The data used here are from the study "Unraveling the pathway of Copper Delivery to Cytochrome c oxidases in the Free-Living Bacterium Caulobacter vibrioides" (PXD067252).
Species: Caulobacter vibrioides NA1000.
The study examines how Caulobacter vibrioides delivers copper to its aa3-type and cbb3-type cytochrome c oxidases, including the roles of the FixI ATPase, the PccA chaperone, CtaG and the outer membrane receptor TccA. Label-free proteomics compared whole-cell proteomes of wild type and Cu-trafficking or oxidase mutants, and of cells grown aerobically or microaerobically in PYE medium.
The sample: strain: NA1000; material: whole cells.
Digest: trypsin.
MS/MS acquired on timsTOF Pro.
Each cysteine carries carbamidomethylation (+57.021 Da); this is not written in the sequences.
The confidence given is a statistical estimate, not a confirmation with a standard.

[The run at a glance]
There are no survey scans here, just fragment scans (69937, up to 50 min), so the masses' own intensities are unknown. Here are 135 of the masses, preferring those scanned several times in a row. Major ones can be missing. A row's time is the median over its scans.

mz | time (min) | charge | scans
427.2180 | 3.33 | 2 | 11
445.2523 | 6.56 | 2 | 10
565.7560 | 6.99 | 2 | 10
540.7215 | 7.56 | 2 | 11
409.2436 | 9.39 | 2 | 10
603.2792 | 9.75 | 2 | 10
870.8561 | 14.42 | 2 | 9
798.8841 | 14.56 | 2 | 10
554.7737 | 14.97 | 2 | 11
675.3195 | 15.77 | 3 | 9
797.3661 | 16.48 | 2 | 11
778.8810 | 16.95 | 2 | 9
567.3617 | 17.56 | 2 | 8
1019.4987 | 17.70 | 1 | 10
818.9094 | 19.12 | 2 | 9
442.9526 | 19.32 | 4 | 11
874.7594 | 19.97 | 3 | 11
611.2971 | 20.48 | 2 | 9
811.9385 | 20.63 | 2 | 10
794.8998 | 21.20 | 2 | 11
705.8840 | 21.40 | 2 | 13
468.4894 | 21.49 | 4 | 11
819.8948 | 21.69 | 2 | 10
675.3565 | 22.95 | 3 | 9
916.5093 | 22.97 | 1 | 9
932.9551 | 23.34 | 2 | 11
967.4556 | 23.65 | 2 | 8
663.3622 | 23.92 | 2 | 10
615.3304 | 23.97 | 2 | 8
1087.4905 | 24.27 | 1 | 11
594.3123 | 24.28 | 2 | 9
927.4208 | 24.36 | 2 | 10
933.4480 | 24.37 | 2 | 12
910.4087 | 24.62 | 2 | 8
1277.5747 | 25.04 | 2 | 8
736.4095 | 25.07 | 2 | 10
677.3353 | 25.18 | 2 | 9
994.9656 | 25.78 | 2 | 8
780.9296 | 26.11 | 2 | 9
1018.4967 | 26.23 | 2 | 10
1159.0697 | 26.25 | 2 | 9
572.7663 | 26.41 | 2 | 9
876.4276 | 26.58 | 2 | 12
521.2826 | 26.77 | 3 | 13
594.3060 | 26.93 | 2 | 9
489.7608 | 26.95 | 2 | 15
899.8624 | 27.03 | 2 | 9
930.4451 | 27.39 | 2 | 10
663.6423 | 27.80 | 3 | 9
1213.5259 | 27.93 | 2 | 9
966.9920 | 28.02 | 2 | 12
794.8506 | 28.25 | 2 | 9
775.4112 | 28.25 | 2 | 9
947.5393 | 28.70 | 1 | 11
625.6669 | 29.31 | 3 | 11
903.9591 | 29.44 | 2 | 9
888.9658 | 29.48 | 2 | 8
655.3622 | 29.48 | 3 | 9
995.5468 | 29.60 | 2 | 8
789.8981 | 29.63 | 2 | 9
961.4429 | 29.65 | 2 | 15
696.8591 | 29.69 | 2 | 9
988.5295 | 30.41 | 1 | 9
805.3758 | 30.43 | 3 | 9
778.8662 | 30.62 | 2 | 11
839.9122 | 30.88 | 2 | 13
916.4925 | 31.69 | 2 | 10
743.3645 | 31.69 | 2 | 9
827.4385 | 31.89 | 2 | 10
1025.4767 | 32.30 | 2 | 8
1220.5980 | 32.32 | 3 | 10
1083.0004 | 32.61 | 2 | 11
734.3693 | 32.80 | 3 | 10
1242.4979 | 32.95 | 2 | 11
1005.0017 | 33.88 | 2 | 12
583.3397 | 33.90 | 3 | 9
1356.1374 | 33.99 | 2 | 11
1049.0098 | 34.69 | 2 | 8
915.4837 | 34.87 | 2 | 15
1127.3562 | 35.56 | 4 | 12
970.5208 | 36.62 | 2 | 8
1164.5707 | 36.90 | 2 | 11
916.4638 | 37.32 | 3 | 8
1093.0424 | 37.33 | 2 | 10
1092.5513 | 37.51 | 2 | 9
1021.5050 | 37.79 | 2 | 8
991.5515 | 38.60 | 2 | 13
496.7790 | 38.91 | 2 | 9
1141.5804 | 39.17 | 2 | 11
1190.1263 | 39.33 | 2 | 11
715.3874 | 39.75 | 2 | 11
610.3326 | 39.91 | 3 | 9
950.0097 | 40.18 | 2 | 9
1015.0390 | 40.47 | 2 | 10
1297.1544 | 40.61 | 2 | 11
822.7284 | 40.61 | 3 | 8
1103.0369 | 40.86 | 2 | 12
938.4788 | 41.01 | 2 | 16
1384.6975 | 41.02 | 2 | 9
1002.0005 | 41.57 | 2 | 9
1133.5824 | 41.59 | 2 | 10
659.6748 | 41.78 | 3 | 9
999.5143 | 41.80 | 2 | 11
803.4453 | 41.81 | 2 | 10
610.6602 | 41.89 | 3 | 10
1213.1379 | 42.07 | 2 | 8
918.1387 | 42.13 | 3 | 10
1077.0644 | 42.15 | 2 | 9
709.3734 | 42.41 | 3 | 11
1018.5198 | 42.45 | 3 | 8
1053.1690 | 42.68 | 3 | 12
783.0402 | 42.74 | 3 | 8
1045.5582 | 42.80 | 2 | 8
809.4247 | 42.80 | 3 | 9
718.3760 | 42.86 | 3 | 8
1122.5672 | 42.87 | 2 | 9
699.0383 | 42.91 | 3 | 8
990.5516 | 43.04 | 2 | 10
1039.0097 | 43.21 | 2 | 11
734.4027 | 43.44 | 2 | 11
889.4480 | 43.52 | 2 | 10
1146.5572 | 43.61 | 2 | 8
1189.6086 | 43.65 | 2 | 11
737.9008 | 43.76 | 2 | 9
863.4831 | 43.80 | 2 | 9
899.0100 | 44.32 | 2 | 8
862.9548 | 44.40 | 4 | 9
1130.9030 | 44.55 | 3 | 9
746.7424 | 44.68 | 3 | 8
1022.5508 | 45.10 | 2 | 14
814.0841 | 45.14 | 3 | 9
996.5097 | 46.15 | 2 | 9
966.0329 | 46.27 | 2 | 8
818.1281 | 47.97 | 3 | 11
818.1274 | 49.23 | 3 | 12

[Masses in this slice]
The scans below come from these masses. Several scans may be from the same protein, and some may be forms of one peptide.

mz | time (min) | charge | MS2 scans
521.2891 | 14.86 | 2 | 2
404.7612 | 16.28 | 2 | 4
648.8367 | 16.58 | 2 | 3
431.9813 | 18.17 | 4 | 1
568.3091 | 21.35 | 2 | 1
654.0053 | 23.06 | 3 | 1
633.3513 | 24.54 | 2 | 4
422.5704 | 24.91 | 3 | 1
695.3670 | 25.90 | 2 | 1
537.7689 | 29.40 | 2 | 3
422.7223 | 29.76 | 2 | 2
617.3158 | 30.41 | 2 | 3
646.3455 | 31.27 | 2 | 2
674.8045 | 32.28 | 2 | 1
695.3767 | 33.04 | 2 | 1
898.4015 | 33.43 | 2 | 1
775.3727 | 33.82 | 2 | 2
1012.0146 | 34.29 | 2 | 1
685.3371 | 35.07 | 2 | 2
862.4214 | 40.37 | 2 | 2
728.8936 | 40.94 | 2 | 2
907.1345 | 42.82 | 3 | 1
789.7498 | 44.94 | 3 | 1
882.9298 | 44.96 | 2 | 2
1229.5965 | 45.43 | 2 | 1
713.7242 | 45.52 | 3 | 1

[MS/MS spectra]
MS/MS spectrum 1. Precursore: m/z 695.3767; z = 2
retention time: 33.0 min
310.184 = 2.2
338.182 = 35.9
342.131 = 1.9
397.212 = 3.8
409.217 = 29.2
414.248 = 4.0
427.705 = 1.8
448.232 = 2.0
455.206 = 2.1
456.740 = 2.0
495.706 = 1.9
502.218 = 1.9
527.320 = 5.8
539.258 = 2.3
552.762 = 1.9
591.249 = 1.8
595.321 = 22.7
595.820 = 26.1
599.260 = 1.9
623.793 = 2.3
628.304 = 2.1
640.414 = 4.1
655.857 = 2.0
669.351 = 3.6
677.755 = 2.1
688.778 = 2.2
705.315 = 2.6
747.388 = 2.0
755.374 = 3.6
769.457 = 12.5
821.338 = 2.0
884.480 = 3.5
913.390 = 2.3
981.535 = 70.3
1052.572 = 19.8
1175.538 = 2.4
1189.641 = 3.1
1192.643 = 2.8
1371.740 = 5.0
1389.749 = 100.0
Proposed peptides:
1. SLHAPDELLPAAR 0.99
Annotated peaks:
- parent, 1389.749
- y(9), 981.535
- b(3), 338.182
- b(4), 409.217
- y(11) 2+ 13C, 595.820
- y(11) 2+, 595.321
- y(10), 1052.572
- y(7), 769.457
- y(5), 527.320
- y(6), 640.414
- y(4), 414.248
- y(4)-NH3, 397.212
- y(8), 884.480
- y(11), 1189.641
- a(3), 310.184
- int(PDE), 342.131

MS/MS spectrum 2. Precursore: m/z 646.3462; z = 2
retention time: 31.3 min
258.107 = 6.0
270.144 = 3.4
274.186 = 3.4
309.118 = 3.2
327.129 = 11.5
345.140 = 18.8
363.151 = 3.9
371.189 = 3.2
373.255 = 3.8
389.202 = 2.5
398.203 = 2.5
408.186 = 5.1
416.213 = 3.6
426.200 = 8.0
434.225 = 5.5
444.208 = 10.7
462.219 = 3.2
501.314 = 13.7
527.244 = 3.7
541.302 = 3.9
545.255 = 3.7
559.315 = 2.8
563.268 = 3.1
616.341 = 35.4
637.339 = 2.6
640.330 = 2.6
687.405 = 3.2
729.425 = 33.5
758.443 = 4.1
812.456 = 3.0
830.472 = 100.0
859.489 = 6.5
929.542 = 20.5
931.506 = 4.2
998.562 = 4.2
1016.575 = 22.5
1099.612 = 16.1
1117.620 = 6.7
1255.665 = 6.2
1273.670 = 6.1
Proposed peptides:
1. SSTSVTLDQVVR 0.99
Annotated peaks:
- y(7), 830.472
- y(5), 616.341
- y(6), 729.425
- y(9), 1016.575
- y(8), 929.542
- b(4)-H2O, 345.140
- y(10)-H2O, 1099.612
- y(4), 501.314
- b(5)-H2O, 444.208
- y(10), 1117.620
- b(3)-H2O, 258.107
- a(5), 434.225
- y(9)-H2O, 998.562
- b(4), 363.151
- y(3), 373.255
- b(6)-H2O, 545.255
- y(2), 274.186
- b(5), 462.219
- b(6), 563.268
- y(7)-H2O, 812.456
- y(10) 2+, 559.315
- parent-H2O 2+, 637.339
- int(TSVT), 389.202

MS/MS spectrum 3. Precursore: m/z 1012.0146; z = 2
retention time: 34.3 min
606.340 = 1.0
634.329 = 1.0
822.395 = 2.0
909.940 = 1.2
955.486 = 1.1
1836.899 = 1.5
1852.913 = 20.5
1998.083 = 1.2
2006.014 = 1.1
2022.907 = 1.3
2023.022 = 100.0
Proposed peptides:
1. AVPQTHGMMAGVIAGQEGLR 0.60
Annotated peaks:
- parent, 2023.022
- y(18), 1852.913
- b(8), 822.395
- b(6), 634.329
- a(6), 606.340

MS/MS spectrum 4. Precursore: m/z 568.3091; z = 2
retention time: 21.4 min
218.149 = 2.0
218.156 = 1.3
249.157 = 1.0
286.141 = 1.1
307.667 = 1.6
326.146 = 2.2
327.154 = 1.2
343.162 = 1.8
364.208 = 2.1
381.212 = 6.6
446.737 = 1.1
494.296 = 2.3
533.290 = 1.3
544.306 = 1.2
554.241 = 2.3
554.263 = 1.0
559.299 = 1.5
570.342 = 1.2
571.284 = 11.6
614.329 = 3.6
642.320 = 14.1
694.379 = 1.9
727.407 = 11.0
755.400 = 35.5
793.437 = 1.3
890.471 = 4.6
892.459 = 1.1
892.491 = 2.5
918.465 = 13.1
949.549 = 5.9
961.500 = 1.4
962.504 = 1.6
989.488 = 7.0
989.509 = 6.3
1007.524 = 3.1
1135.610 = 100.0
Proposed peptides:
1. ADRVEALYAK 0.99
Annotated peaks:
- parent, 1135.610
- b(7), 755.400
- b(6), 642.320
- b(8), 918.465
- b(5), 571.284
- a(7), 727.407
- y(3), 381.212
- b(9), 989.509
- y(8), 949.549
- a(8), 890.471
- y(4), 494.296
- b(3)-NH3, 326.146
- y(2), 218.149
- y(6), 694.379
- parent-H2O 2+, 559.299
- y(7), 793.437
- b(5) 2+, 286.141
- b(5)-NH3, 554.263

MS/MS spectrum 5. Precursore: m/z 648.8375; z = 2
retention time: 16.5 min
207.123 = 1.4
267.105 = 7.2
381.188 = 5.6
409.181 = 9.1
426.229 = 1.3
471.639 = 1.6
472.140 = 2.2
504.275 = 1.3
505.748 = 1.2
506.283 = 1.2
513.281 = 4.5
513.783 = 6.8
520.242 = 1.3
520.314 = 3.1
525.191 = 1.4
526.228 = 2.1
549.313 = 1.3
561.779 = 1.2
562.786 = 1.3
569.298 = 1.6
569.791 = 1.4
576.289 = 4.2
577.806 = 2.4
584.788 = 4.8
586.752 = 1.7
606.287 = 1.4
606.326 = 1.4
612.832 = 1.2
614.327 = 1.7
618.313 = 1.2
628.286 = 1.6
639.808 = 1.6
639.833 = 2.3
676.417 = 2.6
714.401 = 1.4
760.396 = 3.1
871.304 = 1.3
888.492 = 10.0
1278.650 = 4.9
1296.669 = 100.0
Proposed peptides:
1. AAEHPDRPYLK 0.99
Annotated peaks:
- parent, 1296.669
- y(7), 888.492
- b(4), 409.181
- a(4), 381.188
- y(8) 2+, 513.281
- y(4), 520.314
- y(5), 676.417
- y(9) 2+, 577.806
- parent-H2O 2+, 639.833
- y(9)-NH3 2+, 569.298
- y(8)-H2O 2+, 504.275

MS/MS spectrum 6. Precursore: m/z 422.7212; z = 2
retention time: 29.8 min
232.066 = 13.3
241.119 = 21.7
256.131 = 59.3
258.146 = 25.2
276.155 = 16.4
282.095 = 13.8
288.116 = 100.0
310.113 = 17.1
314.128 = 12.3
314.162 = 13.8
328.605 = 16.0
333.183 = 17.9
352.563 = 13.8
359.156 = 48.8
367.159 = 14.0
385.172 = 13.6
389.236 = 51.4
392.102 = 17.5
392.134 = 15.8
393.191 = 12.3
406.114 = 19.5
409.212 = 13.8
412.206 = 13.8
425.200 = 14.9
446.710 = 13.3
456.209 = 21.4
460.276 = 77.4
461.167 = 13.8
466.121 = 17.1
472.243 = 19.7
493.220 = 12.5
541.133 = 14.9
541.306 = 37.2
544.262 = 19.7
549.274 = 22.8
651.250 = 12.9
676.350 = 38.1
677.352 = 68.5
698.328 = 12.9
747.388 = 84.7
Proposed peptides:
1. PASEAIEK 0.75
2. PASEALEK 0.15
Leucine and isoleucine cannot be told apart here.
Annotated peaks, taking the likeliest candidate:
- int(ASE), 288.116
- y(7), 747.388
- y(4), 460.276
- b(3), 256.131
- y(3), 389.236
- int(ASEA), 359.156
- y(6), 676.350
- y(2)-H2O, 258.146
- b(5), 456.209
- y(2), 276.155
- b(4)-H2O, 367.159
- b(4), 385.172
- b(7), 698.328

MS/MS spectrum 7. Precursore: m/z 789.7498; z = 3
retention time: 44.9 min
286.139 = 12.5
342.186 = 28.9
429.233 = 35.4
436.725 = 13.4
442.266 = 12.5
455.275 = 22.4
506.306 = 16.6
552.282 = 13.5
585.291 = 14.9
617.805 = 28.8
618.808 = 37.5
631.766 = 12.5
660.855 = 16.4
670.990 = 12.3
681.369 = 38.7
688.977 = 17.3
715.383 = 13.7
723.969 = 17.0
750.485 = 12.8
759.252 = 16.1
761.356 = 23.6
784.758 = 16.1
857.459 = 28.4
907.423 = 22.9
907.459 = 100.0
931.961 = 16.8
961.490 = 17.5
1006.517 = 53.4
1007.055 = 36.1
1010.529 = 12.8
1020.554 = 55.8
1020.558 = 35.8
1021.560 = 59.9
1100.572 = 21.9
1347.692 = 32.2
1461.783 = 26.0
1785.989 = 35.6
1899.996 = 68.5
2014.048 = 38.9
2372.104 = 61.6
Proposed peptides:
1. HPGAGLIQTMPMIIN[+0.9840]GQTIFAR 0.80
2. HPGAGLIQTMPMIINGQ[+0.9840]TIFAR 0.05
The site of the modification is ambiguous.
Annotated peaks, taking the likeliest candidate:
- y(8), 907.459
- y(9) 13C, 1021.560
- y(9), 1020.554
- b(10), 1006.517
- y(12) 2+, 681.369
- b(9)-H2O 2+, 429.233
- b(13), 1347.692
- int(PMI), 342.186
- b(12) 2+, 617.805
- b(9)-H2O, 857.459
- y(4), 506.306
- b(11) 2+, 552.282
- int(IN[+0.9840]G), 286.139

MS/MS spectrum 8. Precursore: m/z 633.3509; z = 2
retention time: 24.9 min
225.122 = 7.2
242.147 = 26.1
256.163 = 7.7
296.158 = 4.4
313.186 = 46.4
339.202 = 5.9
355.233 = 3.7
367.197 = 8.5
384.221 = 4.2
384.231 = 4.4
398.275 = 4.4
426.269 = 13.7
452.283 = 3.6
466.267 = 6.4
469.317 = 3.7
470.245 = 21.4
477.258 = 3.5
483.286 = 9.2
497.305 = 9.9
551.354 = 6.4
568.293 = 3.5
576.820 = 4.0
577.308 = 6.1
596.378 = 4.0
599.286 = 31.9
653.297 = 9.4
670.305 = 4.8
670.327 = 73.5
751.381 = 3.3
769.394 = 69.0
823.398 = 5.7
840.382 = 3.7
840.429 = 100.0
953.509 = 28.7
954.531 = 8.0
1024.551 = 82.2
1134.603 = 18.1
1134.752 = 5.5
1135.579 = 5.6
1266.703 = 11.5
Proposed peptides:
1. IQALAVAETGHR 0.99
Annotated peaks:
- y(8), 840.429
- y(10), 1024.551
- y(6), 670.327
- y(7), 769.394
- b(3), 313.186
- y(5), 599.286
- y(9), 953.509
- b(2), 242.147
- y(4), 470.245
- y(11)-H2O, 1134.603
- b(4), 426.269
- b(5), 497.305
- y(6)-NH3, 653.297
- b(10), 954.531
- int(ALA), 256.163
- b(2)-NH3, 225.122
- y(8)-NH3, 823.398
- y(11)-NH3, 1135.579
- b(3)-NH3, 296.158
- a(4), 398.275
- int(QALA), 384.221
- b(6), 596.378
- int(ALAV), 355.233
- y(9) 2+, 477.258
- y(11)-NH3 2+, 568.293
- y(7)-H2O, 751.381

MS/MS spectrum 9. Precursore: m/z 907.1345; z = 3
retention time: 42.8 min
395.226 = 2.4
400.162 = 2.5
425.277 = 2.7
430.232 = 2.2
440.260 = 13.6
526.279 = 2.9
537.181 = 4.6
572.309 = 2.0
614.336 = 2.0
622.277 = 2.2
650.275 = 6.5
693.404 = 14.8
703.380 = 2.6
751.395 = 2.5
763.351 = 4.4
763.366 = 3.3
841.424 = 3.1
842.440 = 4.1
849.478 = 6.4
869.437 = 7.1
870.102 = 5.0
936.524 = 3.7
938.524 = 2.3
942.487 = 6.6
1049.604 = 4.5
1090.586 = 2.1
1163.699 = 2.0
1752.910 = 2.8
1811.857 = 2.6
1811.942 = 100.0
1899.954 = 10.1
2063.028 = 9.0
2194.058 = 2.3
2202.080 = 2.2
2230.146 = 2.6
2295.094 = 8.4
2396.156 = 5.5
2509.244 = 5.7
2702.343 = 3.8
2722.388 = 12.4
Proposed peptides:
1. IPLTTMYGATETQGITVTHWITER 0.90
Annotated peaks:
- y(17), 1899.954
- y(18), 2063.028
- y(20), 2295.094
- y(23) 3+, 869.437
- y(7), 942.487
- y(22), 2509.244
- y(21), 2396.156
- y(6), 841.424
- b(4), 425.277
- y(19), 2194.058
- b(20), 2202.080

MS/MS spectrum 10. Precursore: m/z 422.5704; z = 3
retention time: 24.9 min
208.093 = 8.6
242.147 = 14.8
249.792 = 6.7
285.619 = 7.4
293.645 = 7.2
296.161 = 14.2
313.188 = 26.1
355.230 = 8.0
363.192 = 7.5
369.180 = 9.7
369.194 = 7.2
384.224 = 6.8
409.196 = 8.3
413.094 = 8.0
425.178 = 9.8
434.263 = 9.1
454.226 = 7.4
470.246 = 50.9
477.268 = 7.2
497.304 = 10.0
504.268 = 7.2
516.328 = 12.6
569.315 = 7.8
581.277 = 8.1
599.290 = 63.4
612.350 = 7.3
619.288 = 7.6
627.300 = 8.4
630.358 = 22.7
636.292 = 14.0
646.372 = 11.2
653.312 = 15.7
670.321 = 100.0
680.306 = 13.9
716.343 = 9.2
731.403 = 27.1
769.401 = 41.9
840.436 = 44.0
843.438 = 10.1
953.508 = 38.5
Same neutral mass as scan 8, in a different charge state and at about the same time. Shared peaks include that scan's b(5), y(4), y(5), y(6), y(7), y(8), y(9) and y(9) 2+.
Proposed peptides:
1. IQALAVAETGHR 0.99
Annotated peaks:
- y(6), 670.321
- y(5), 599.290
- y(4), 470.246
- y(8), 840.436
- y(7), 769.401
- y(9), 953.508
- b(3), 313.188
- y(6)-NH3, 653.312
- b(2), 242.147
- b(3)-NH3, 296.161
- b(5), 497.304
- int(ETGH), 425.178
- y(5)-H2O, 581.277
- y(3), 369.194
- y(9) 2+, 477.268
- y(10)-NH3 2+, 504.268
- int(QALA), 384.224

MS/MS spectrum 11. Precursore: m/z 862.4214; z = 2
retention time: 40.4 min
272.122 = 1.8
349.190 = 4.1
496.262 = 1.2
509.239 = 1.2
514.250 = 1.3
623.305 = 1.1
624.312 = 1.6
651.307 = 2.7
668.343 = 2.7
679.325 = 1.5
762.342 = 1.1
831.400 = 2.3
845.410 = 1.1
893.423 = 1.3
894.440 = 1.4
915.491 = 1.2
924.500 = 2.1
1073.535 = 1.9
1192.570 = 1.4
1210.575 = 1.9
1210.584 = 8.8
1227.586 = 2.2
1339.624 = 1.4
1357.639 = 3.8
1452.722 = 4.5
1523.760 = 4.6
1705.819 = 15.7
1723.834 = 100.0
Proposed peptides: not identified

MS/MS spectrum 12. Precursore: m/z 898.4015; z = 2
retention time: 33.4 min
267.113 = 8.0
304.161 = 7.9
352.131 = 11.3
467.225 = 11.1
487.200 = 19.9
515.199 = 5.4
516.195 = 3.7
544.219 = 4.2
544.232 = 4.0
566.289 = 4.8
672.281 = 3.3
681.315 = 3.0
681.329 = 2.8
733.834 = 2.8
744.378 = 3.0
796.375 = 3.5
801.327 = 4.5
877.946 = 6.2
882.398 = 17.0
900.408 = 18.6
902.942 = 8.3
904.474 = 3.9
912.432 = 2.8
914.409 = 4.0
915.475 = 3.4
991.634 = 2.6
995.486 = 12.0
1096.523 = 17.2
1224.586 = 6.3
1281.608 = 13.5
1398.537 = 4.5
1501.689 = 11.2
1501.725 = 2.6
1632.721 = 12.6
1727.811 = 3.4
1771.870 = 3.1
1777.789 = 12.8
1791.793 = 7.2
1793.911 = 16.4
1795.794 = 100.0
Proposed peptides:
1. YMGYGGATLSNDVYER 0.99
Annotated peaks:
- parent, 1795.794
- a(4), 487.200
- y(9), 1096.523
- y(7), 882.398
- y(12), 1281.608
- y(15), 1632.721
- y(8), 995.486
- b(3), 352.131
- y(14), 1501.689
- y(3), 467.225
- a(2), 267.113
- y(2), 304.161
- y(11), 1224.586
- b(4), 515.199
- y(4), 566.289
- b(8), 801.327
- b(9), 914.409
- y(5), 681.315

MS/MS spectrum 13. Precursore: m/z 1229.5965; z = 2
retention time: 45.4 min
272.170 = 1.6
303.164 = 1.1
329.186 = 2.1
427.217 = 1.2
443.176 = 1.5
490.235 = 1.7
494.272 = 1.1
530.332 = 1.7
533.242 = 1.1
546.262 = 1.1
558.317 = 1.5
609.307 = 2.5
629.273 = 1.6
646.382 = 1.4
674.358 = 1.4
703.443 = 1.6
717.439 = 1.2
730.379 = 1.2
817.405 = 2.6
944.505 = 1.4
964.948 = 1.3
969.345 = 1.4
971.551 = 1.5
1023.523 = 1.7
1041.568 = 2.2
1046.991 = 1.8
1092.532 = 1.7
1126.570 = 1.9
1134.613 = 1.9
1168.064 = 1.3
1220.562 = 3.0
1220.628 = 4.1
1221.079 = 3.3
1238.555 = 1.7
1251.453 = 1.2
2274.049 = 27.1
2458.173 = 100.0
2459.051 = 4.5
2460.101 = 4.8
Proposed peptides:
1. LAPYLDGSYEESPSNLLDFATR 0.90
Annotated peaks:
- parent, 2458.173
- y(20), 2274.049
- y(11), 1220.628
- parent-NH3 2+, 1221.079
- b(11)-H2O, 1220.562
- b(8), 817.405
- y(5), 609.307
- b(11), 1238.555
- int(EESP), 443.176
- b(7), 730.379
- y(4), 494.272

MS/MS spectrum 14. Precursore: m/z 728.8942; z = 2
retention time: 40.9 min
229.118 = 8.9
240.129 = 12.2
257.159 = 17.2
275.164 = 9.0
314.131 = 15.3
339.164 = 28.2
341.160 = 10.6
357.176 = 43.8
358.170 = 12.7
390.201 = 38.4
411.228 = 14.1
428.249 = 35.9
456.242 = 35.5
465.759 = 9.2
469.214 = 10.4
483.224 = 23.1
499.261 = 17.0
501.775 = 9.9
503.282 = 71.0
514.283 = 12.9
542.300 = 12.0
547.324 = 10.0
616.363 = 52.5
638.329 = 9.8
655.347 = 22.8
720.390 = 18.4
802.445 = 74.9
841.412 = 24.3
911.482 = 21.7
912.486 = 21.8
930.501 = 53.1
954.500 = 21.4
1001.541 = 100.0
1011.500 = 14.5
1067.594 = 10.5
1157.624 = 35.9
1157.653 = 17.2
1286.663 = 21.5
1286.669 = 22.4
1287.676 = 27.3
Proposed peptides:
1. AVEGVAQWLIDQK 0.99
Annotated peaks:
- y(8), 1001.541
- y(6), 802.445
- y(4), 503.282
- y(7), 930.501
- y(5), 616.363
- b(4), 357.176
- y(3), 390.201
- a(5), 428.249
- y(10), 1157.624
- b(5), 456.242
- b(4)-H2O, 339.164
- y(11) 13C, 1287.676
- b(8), 841.412
- b(7), 655.347
- y(11), 1286.669
- y(7)-H2O, 912.486
- b(9), 954.500
- parent-NH3 2+, 720.390
- y(2)-H2O, 257.159
- y(9)-NH3 2+, 542.300
- b(10), 1067.594
- y(7) 2+, 465.759
- int(VE), 229.118

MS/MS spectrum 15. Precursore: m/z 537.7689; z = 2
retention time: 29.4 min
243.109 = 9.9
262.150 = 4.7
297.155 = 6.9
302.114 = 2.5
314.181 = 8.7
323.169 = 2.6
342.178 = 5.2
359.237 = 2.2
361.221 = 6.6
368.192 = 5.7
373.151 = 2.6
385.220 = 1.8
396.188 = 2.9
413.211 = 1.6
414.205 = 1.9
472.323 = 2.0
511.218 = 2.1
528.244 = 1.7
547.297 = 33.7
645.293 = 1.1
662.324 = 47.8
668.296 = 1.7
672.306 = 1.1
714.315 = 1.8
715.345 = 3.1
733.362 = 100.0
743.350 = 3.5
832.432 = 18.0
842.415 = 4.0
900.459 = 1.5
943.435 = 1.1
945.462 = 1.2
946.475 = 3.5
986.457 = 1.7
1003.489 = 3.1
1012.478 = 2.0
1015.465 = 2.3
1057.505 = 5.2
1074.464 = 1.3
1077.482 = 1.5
Proposed peptides:
1. AGNVADWVSR 0.99
Annotated peaks:
- y(6), 733.362
- y(5), 662.324
- y(4), 547.297
- y(7), 832.432
- b(3), 243.109
- a(4), 314.181
- y(3), 361.221
- b(4), 342.178
- y(2), 262.150
- y(8), 946.475
- y(6)-H2O, 715.345
- y(9), 1003.489
- b(5)-NH3, 396.188
- int(ADW), 373.151
- int(DW), 302.114
- b(6)-NH3, 511.218
- b(7), 714.315
- a(5), 385.220
- b(6), 528.244
- y(9)-NH3, 986.457
- b(5), 413.211
- y(5)-NH3, 645.293

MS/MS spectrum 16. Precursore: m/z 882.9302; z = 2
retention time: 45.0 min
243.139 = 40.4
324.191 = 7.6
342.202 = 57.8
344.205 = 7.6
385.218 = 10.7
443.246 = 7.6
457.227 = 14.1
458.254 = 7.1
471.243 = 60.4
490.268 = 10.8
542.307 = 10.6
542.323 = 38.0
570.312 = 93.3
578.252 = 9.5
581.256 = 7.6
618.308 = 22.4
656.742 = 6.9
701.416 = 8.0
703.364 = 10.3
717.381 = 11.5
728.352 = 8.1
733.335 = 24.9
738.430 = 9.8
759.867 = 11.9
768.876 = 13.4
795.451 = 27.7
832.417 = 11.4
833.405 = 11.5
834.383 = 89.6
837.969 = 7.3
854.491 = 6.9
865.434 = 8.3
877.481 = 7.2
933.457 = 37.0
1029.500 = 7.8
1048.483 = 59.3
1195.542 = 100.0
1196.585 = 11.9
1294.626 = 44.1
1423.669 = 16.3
Proposed peptides:
1. DLIEVFDVTDADDAVK 0.99
Annotated peaks:
- y(11), 1195.542
- b(5), 570.312
- y(8), 834.383
- b(4), 471.243
- y(10), 1048.483
- b(3), 342.202
- y(12), 1294.626
- y(9), 933.457
- y(7), 733.335
- y(6), 618.308
- y(13), 1423.669
- y(14) 2+, 768.876
- y(14)-H2O 2+, 759.867
- b(6), 717.381
- b(7), 832.417
- b(3)-H2O, 324.191

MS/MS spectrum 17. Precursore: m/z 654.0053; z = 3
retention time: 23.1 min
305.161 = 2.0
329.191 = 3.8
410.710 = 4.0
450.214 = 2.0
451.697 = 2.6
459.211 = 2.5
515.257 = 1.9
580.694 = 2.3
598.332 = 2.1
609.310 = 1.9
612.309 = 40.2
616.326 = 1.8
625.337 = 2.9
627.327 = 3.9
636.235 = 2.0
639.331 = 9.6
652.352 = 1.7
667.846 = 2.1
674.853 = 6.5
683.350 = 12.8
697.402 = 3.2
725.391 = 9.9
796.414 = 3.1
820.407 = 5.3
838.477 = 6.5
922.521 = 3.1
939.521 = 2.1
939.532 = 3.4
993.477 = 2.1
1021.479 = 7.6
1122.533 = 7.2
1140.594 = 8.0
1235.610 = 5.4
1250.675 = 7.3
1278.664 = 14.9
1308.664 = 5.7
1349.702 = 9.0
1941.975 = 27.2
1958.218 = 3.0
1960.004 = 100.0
Proposed peptides:
1. RPDGSIVITSNHAPGEGPR 0.99
Annotated peaks:
- parent, 1960.004
- y(6), 612.309
- y(7), 683.350
- b(7), 725.391
- b(12) 2+, 639.331
- b(11), 1140.594
- y(10), 1021.479
- y(11), 1122.533
- b(13) 2+, 674.853
- b(8), 838.477
- y(12), 1235.610
- y(8), 820.407
- y(8) 2+, 410.710
- y(3), 329.191
- a(7), 697.402
- y(16) 2+, 796.414
- y(9)-NH3 2+, 459.211
- y(13) 2+, 667.846
- b(9), 939.521
- y(5), 515.257

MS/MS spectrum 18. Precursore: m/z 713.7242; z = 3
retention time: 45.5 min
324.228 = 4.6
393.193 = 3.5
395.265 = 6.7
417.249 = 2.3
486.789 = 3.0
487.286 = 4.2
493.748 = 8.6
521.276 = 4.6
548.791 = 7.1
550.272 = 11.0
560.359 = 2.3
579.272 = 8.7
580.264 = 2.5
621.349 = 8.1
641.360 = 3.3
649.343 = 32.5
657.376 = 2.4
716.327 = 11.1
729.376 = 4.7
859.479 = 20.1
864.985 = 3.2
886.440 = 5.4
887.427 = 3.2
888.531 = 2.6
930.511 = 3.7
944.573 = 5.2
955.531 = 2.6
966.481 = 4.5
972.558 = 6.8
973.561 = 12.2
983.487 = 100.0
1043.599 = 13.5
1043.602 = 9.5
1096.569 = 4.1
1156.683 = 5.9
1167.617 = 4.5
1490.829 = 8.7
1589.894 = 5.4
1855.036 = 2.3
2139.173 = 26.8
Proposed peptides:
1. GNIQHVPLIALPGLHWMSR 0.99
Annotated peaks:
- y(8), 983.487
- b(6), 649.343
- parent, 2139.173
- b(8), 859.479
- b(10), 1043.599
- y(5), 716.327
- b(5), 550.272
- y(4), 579.272
- y(13), 1490.829
- a(6), 621.349
- y(9) 2+, 548.791
- b(9), 972.558
- int(PLIA), 395.265
- b(11), 1156.683
- y(14), 1589.894
- y(7), 886.440
- a(9), 944.573
- b(7)-NH3, 729.376
- int(PLI), 324.228
- y(10), 1167.617
- y(9), 1096.569
- b(17)-H2O 2+, 930.511
- y(3), 393.193
- b(16)-H2O 2+, 864.985
- b(9) 2+, 486.789
- b(9)-NH3, 955.531
- y(16), 1855.036

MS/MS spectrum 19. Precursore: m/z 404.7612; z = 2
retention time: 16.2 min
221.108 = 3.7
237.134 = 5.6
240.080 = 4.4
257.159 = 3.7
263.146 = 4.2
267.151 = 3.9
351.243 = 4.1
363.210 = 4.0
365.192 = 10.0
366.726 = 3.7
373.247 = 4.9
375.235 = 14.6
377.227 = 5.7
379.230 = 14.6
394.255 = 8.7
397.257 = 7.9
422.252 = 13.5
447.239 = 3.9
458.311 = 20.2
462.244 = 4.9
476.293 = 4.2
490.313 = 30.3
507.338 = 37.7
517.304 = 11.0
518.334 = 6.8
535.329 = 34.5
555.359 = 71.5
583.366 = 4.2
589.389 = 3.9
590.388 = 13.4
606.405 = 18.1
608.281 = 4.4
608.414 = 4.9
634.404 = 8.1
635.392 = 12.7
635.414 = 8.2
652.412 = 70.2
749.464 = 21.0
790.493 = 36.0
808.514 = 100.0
Proposed peptides:
1. RPPAIVR 0.99
Annotated peaks:
- parent, 808.514
- y(5), 555.359
- y(6), 652.412
- a(5), 507.338
- b(5), 535.329
- y(4), 458.311
- a(6), 606.405
- b(4), 422.252
- y(6)-NH3, 635.392
- a(4), 394.255
- b(6), 634.404
- b(2)-NH3, 237.134
- y(2)-NH3, 257.159

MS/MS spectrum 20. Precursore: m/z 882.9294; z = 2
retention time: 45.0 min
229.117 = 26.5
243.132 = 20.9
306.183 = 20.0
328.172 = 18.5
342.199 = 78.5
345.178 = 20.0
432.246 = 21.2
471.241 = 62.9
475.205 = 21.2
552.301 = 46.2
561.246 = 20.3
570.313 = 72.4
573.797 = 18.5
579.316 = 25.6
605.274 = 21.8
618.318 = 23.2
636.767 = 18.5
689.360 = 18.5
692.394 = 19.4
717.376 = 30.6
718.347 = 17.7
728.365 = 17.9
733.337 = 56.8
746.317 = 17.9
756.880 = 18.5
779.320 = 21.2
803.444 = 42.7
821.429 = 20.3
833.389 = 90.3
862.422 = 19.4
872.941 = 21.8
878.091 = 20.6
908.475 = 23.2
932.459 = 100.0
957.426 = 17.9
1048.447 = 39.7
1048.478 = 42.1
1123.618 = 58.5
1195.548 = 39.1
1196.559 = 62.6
Same precursor as scan 16 and at about the same time. Recurring here: scan 16's b(3), b(4), b(5), b(6), y(6), y(7), y(10) and y(11).
Proposed peptides:
1. DLIEVFDVTDADDAVK 0.99
Annotated peaks:
- b(3), 342.199
- b(5), 570.313
- b(4), 471.241
- y(7), 733.337
- b(5)-H2O, 552.301
- y(10), 1048.478
- y(11), 1195.548
- b(6), 717.376
- b(2), 229.117
- y(6), 618.318
- y(4), 432.246

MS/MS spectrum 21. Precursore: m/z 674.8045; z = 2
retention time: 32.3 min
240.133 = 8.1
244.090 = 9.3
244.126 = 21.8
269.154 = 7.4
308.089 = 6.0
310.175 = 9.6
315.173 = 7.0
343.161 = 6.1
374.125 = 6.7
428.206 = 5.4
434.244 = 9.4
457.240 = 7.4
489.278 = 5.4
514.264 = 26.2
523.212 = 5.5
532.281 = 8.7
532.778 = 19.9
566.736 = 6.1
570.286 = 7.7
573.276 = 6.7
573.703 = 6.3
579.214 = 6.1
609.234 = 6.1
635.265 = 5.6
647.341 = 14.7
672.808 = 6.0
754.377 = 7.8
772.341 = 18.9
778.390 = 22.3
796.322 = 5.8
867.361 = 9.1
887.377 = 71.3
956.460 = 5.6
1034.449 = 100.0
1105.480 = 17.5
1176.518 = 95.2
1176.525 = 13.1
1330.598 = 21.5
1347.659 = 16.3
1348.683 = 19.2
Proposed peptides:
1. TAAAFDEEGFYK 0.99
Annotated peaks:
- y(8), 1034.449
- y(10), 1176.518
- y(7), 887.377
- y(4), 514.264
- b(3), 244.126
- y(6), 772.341
- y(9), 1105.480
- y(2), 310.175
- y(3), 457.240

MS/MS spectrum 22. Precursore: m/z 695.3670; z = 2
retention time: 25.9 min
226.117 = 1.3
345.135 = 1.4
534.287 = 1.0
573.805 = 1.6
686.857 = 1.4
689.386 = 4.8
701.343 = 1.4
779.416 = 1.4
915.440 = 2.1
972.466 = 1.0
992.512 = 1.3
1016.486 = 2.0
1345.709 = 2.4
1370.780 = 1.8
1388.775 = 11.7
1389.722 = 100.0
Proposed peptides:
1. ATALTQDMNLRR 0.60
Annotated peaks:
- parent, 1389.722
- y(5), 689.386
- y(7)-NH3, 915.440
- y(8)-NH3, 1016.486
- y(9) 2+, 573.805
- parent-NH3 2+, 686.857
- b(7), 701.343
- b(3)-H2O, 226.117

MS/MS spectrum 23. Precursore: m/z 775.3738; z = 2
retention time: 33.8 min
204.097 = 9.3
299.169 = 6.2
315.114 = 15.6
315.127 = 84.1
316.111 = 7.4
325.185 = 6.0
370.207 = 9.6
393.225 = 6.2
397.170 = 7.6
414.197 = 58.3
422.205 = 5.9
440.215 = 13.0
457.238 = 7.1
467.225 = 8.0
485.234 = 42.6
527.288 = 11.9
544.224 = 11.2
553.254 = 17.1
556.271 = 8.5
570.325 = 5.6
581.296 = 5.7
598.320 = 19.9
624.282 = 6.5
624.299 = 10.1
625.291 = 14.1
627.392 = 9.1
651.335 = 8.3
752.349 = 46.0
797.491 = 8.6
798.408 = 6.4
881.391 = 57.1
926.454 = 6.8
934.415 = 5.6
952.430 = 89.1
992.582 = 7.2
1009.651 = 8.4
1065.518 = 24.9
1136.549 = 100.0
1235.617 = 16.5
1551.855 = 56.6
Proposed peptides:
1. DAQVALAEQACFAR 0.99
Annotated peaks:
- y(10), 1136.549
- y(8), 952.430
- b(3), 315.127
- b(4), 414.197
- y(7), 881.391
- y(6), 752.349
- b(5), 485.234
- y(9), 1065.518
- b(6), 598.320
- y(4), 553.254
- y(11), 1235.617
- int(AQVA), 370.207
- b(5)-H2O, 467.225
- b(4)-NH3, 397.170
- a(5), 457.238
- b(9), 926.454
- y(3), 393.225
- int(AQV), 299.169
- b(6)-NH3, 581.296
- a(6), 570.325
- y(8)-H2O, 934.415

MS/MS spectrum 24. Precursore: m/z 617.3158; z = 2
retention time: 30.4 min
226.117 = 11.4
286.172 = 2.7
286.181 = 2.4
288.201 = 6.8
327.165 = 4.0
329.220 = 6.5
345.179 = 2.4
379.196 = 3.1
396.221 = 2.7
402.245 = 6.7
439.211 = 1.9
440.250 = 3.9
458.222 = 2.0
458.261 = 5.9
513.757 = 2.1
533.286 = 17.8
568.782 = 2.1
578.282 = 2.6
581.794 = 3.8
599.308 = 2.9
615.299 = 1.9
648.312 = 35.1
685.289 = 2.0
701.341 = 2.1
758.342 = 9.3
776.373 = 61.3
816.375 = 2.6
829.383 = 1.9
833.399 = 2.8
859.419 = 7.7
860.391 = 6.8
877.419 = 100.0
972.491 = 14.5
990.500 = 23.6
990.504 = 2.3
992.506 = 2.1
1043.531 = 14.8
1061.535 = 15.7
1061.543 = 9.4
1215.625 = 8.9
Proposed peptides:
1. ATALTQDMNLR 0.99
Annotated peaks:
- y(7), 877.419
- y(6), 776.373
- y(5), 648.312
- y(4), 533.286
- y(9)-H2O, 1043.531
- y(8)-H2O, 972.491
- b(3)-H2O, 226.117
- y(9), 1061.543
- y(7)-H2O, 859.419
- y(2), 288.201
- y(7)-NH3, 860.391
- y(3), 402.245
- b(5), 458.261
- b(5)-H2O, 440.250
- y(10) 2+, 581.794
- y(8), 990.504
- b(7), 701.341
- int(LTQD), 458.222
- y(7) 2+, 439.211

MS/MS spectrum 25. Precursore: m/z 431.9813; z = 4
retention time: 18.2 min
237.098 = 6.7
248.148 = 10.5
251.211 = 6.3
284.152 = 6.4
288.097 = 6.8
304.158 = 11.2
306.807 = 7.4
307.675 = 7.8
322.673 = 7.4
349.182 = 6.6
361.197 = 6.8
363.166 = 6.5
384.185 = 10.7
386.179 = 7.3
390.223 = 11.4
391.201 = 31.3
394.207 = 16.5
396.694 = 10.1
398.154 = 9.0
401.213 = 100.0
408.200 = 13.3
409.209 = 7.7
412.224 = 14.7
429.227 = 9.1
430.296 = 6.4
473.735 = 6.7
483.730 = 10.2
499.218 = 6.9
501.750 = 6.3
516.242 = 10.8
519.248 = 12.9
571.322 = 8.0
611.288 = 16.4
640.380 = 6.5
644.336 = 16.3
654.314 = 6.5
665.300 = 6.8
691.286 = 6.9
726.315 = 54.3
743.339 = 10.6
Proposed peptides:
1. VKGPTVAAGYHKDPER 0.90
Annotated peaks:
- y(3), 401.213
- y(6) 2+, 391.201
- y(5), 644.336
- y(2), 304.158
- y(4), 516.242
- y(3)-NH3, 384.185
- int(YHK), 429.227
- y(5) 2+, 322.673
- y(4)-NH3, 499.218
- b(11) 3+, 361.197
- int(AAGY), 363.166

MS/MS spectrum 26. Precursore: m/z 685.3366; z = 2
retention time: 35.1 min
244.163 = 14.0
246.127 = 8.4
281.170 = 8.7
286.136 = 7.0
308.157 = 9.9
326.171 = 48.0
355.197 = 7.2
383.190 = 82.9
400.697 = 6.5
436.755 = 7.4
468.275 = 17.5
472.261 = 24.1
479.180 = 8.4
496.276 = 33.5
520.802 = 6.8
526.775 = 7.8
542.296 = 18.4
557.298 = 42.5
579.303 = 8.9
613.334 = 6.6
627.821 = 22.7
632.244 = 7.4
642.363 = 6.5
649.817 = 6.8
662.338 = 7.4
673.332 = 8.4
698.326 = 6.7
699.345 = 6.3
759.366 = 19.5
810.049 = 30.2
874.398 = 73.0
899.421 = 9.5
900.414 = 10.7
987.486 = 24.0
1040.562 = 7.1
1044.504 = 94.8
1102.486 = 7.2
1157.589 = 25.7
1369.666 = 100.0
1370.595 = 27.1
Proposed peptides:
1. DPLGIDSEAPMPK 0.50
2. DPLGIDGETPMPK 0.45
Different peptides fit this precursor.
Annotated peaks, taking the likeliest candidate:
- parent, 1369.666
- y(10), 1044.504
- b(4), 383.190
- y(8), 874.398
- b(3), 326.171
- b(5), 496.276
- y(11), 1157.589
- y(4), 472.261
- y(9), 987.486
- y(12) 2+, 627.821
- y(7), 759.366
- y(2), 244.163
- b(3)-H2O, 308.157
- y(11) 2+, 579.303
- a(4), 355.197
- b(7), 698.326

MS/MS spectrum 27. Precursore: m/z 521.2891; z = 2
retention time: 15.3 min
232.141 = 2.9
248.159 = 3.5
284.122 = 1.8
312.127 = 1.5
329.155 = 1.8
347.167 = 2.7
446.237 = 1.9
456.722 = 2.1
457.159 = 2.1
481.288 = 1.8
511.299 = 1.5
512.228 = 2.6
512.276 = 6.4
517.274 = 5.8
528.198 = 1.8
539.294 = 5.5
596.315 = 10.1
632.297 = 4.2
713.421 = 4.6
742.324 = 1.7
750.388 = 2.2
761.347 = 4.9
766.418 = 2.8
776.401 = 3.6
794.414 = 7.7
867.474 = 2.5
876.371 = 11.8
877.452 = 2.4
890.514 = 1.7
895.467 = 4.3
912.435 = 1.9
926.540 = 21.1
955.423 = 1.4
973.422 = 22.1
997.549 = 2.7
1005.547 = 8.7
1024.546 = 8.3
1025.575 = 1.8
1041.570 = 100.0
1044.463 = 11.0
Proposed peptides:
1. N[+0.9840]GRPIGPTTK 0.99
Annotated peaks:
- parent, 1041.570
- y(9), 926.540
- b(6), 596.315
- b(8), 794.414
- parent-H2O 2+, 512.276
- b(5), 539.294
- y(7), 713.421
- b(9), 895.467
- b(8)-H2O, 776.401
- y(2), 248.159
- a(8), 766.418
- b(9)-H2O, 877.452
- b(3), 329.155
- a(5), 511.299
- b(3)-NH3, 312.127

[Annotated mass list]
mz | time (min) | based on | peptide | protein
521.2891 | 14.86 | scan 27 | N[+0.9840]GRPIGPTTK | opgH
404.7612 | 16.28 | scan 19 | RPPAIVR | opgH
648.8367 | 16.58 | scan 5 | AAEHPDRPYLK | Feruloyl-CoA synthetase (A0A0H3CBL8)
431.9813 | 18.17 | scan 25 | VKGPTVAAGYHKDPER | Feruloyl-CoA synthetase (A0A0H3CBL8)
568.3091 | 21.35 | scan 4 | ADRVEALYAK | Feruloyl-CoA synthetase (A0A0H3CBL8)
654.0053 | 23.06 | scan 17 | RPDGSIVITSNHAPGEGPR | Feruloyl-CoA synthetase (A0A0H3CBL8)
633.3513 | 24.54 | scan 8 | IQALAVAETGHR | Feruloyl-CoA synthetase (A0A0H3CBL8)
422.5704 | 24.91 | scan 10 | IQALAVAETGHR | Feruloyl-CoA synthetase (A0A0H3CBL8)
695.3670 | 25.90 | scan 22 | ATALTQDMNLRR (uncertain) | opgH, if the peptide is right
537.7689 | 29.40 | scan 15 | AGNVADWVSR | opgH
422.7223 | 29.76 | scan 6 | PASEAIEK (I or L uncertain) | Enoyl-CoA hydratase (A0A0H3C8D1)
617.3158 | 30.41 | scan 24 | ATALTQDMNLR | opgH
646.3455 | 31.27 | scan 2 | SSTSVTLDQVVR | opgH
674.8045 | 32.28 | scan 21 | TAAAFDEEGFYK | Feruloyl-CoA synthetase (A0A0H3CBL8)
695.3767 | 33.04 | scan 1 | SLHAPDELLPAAR | Enoyl-CoA hydratase (A0A0H3C8D1)
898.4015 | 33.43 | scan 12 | YMGYGGATLSNDVYER | Feruloyl-CoA synthetase (A0A0H3CBL8)
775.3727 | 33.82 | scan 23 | DAQVALAEQACFAR | opgH
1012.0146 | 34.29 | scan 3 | AVPQTHGMMAGVIAGQEGLR (uncertain) | Feruloyl-CoA synthetase (A0A0H3CBL8), if the peptide is right
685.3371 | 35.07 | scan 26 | DPLGIDSEAPMPK (uncertain) | opgH, if the peptide is right
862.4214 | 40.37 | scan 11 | not assigned | -
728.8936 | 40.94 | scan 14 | AVEGVAQWLIDQK | Feruloyl-CoA synthetase (A0A0H3CBL8)
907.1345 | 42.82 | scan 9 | IPLTTMYGATETQGITVTHWITER | Feruloyl-CoA synthetase (A0A0H3CBL8)
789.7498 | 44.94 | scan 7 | HPGAGLIQTMPMIIN[+0.9840]GQTIFAR (site uncertain) | opgH
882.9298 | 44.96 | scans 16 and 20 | DLIEVFDVTDADDAVK | Enoyl-CoA hydratase (A0A0H3C8D1)
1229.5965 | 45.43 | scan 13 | LAPYLDGSYEESPSNLLDFATR | opgH
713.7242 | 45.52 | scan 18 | GNIQHVPLIALPGLHWMSR | opgH

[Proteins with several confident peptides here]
- Scans 1, 6, 16 and 20: 3 peptides of Enoyl-CoA hydratase (CCNA_00996, A0A0H3C8D1). These scans cover residues 38-53, 183-190 and 195-207 of its 294 residues.
- Scans 2, 7, 13, 15, 18, 19, 23, 24 and 27: 9 peptides of Glucans biosynthesis glucosyltransferase H (opgH, B8GX72). These scans cover residues 12-23, 52-62, 189-202, 224-233, 265-286, 364-385, 392-410, 626-632 and 649-658 of its 663 residues. Scans 22 and 26 may belong here too.
- Scans 4, 5, 8, 9, 10, 12, 14, 17, 21 and 25: 9 peptides of Feruloyl-CoA synthetase (CCNA_03446, A0A0H3CBL8). These scans cover residues 33-51, 61-71, 91-103, 352-403, 429-456 and 603-612 of its 621 residues. Scan 3 may belong here too.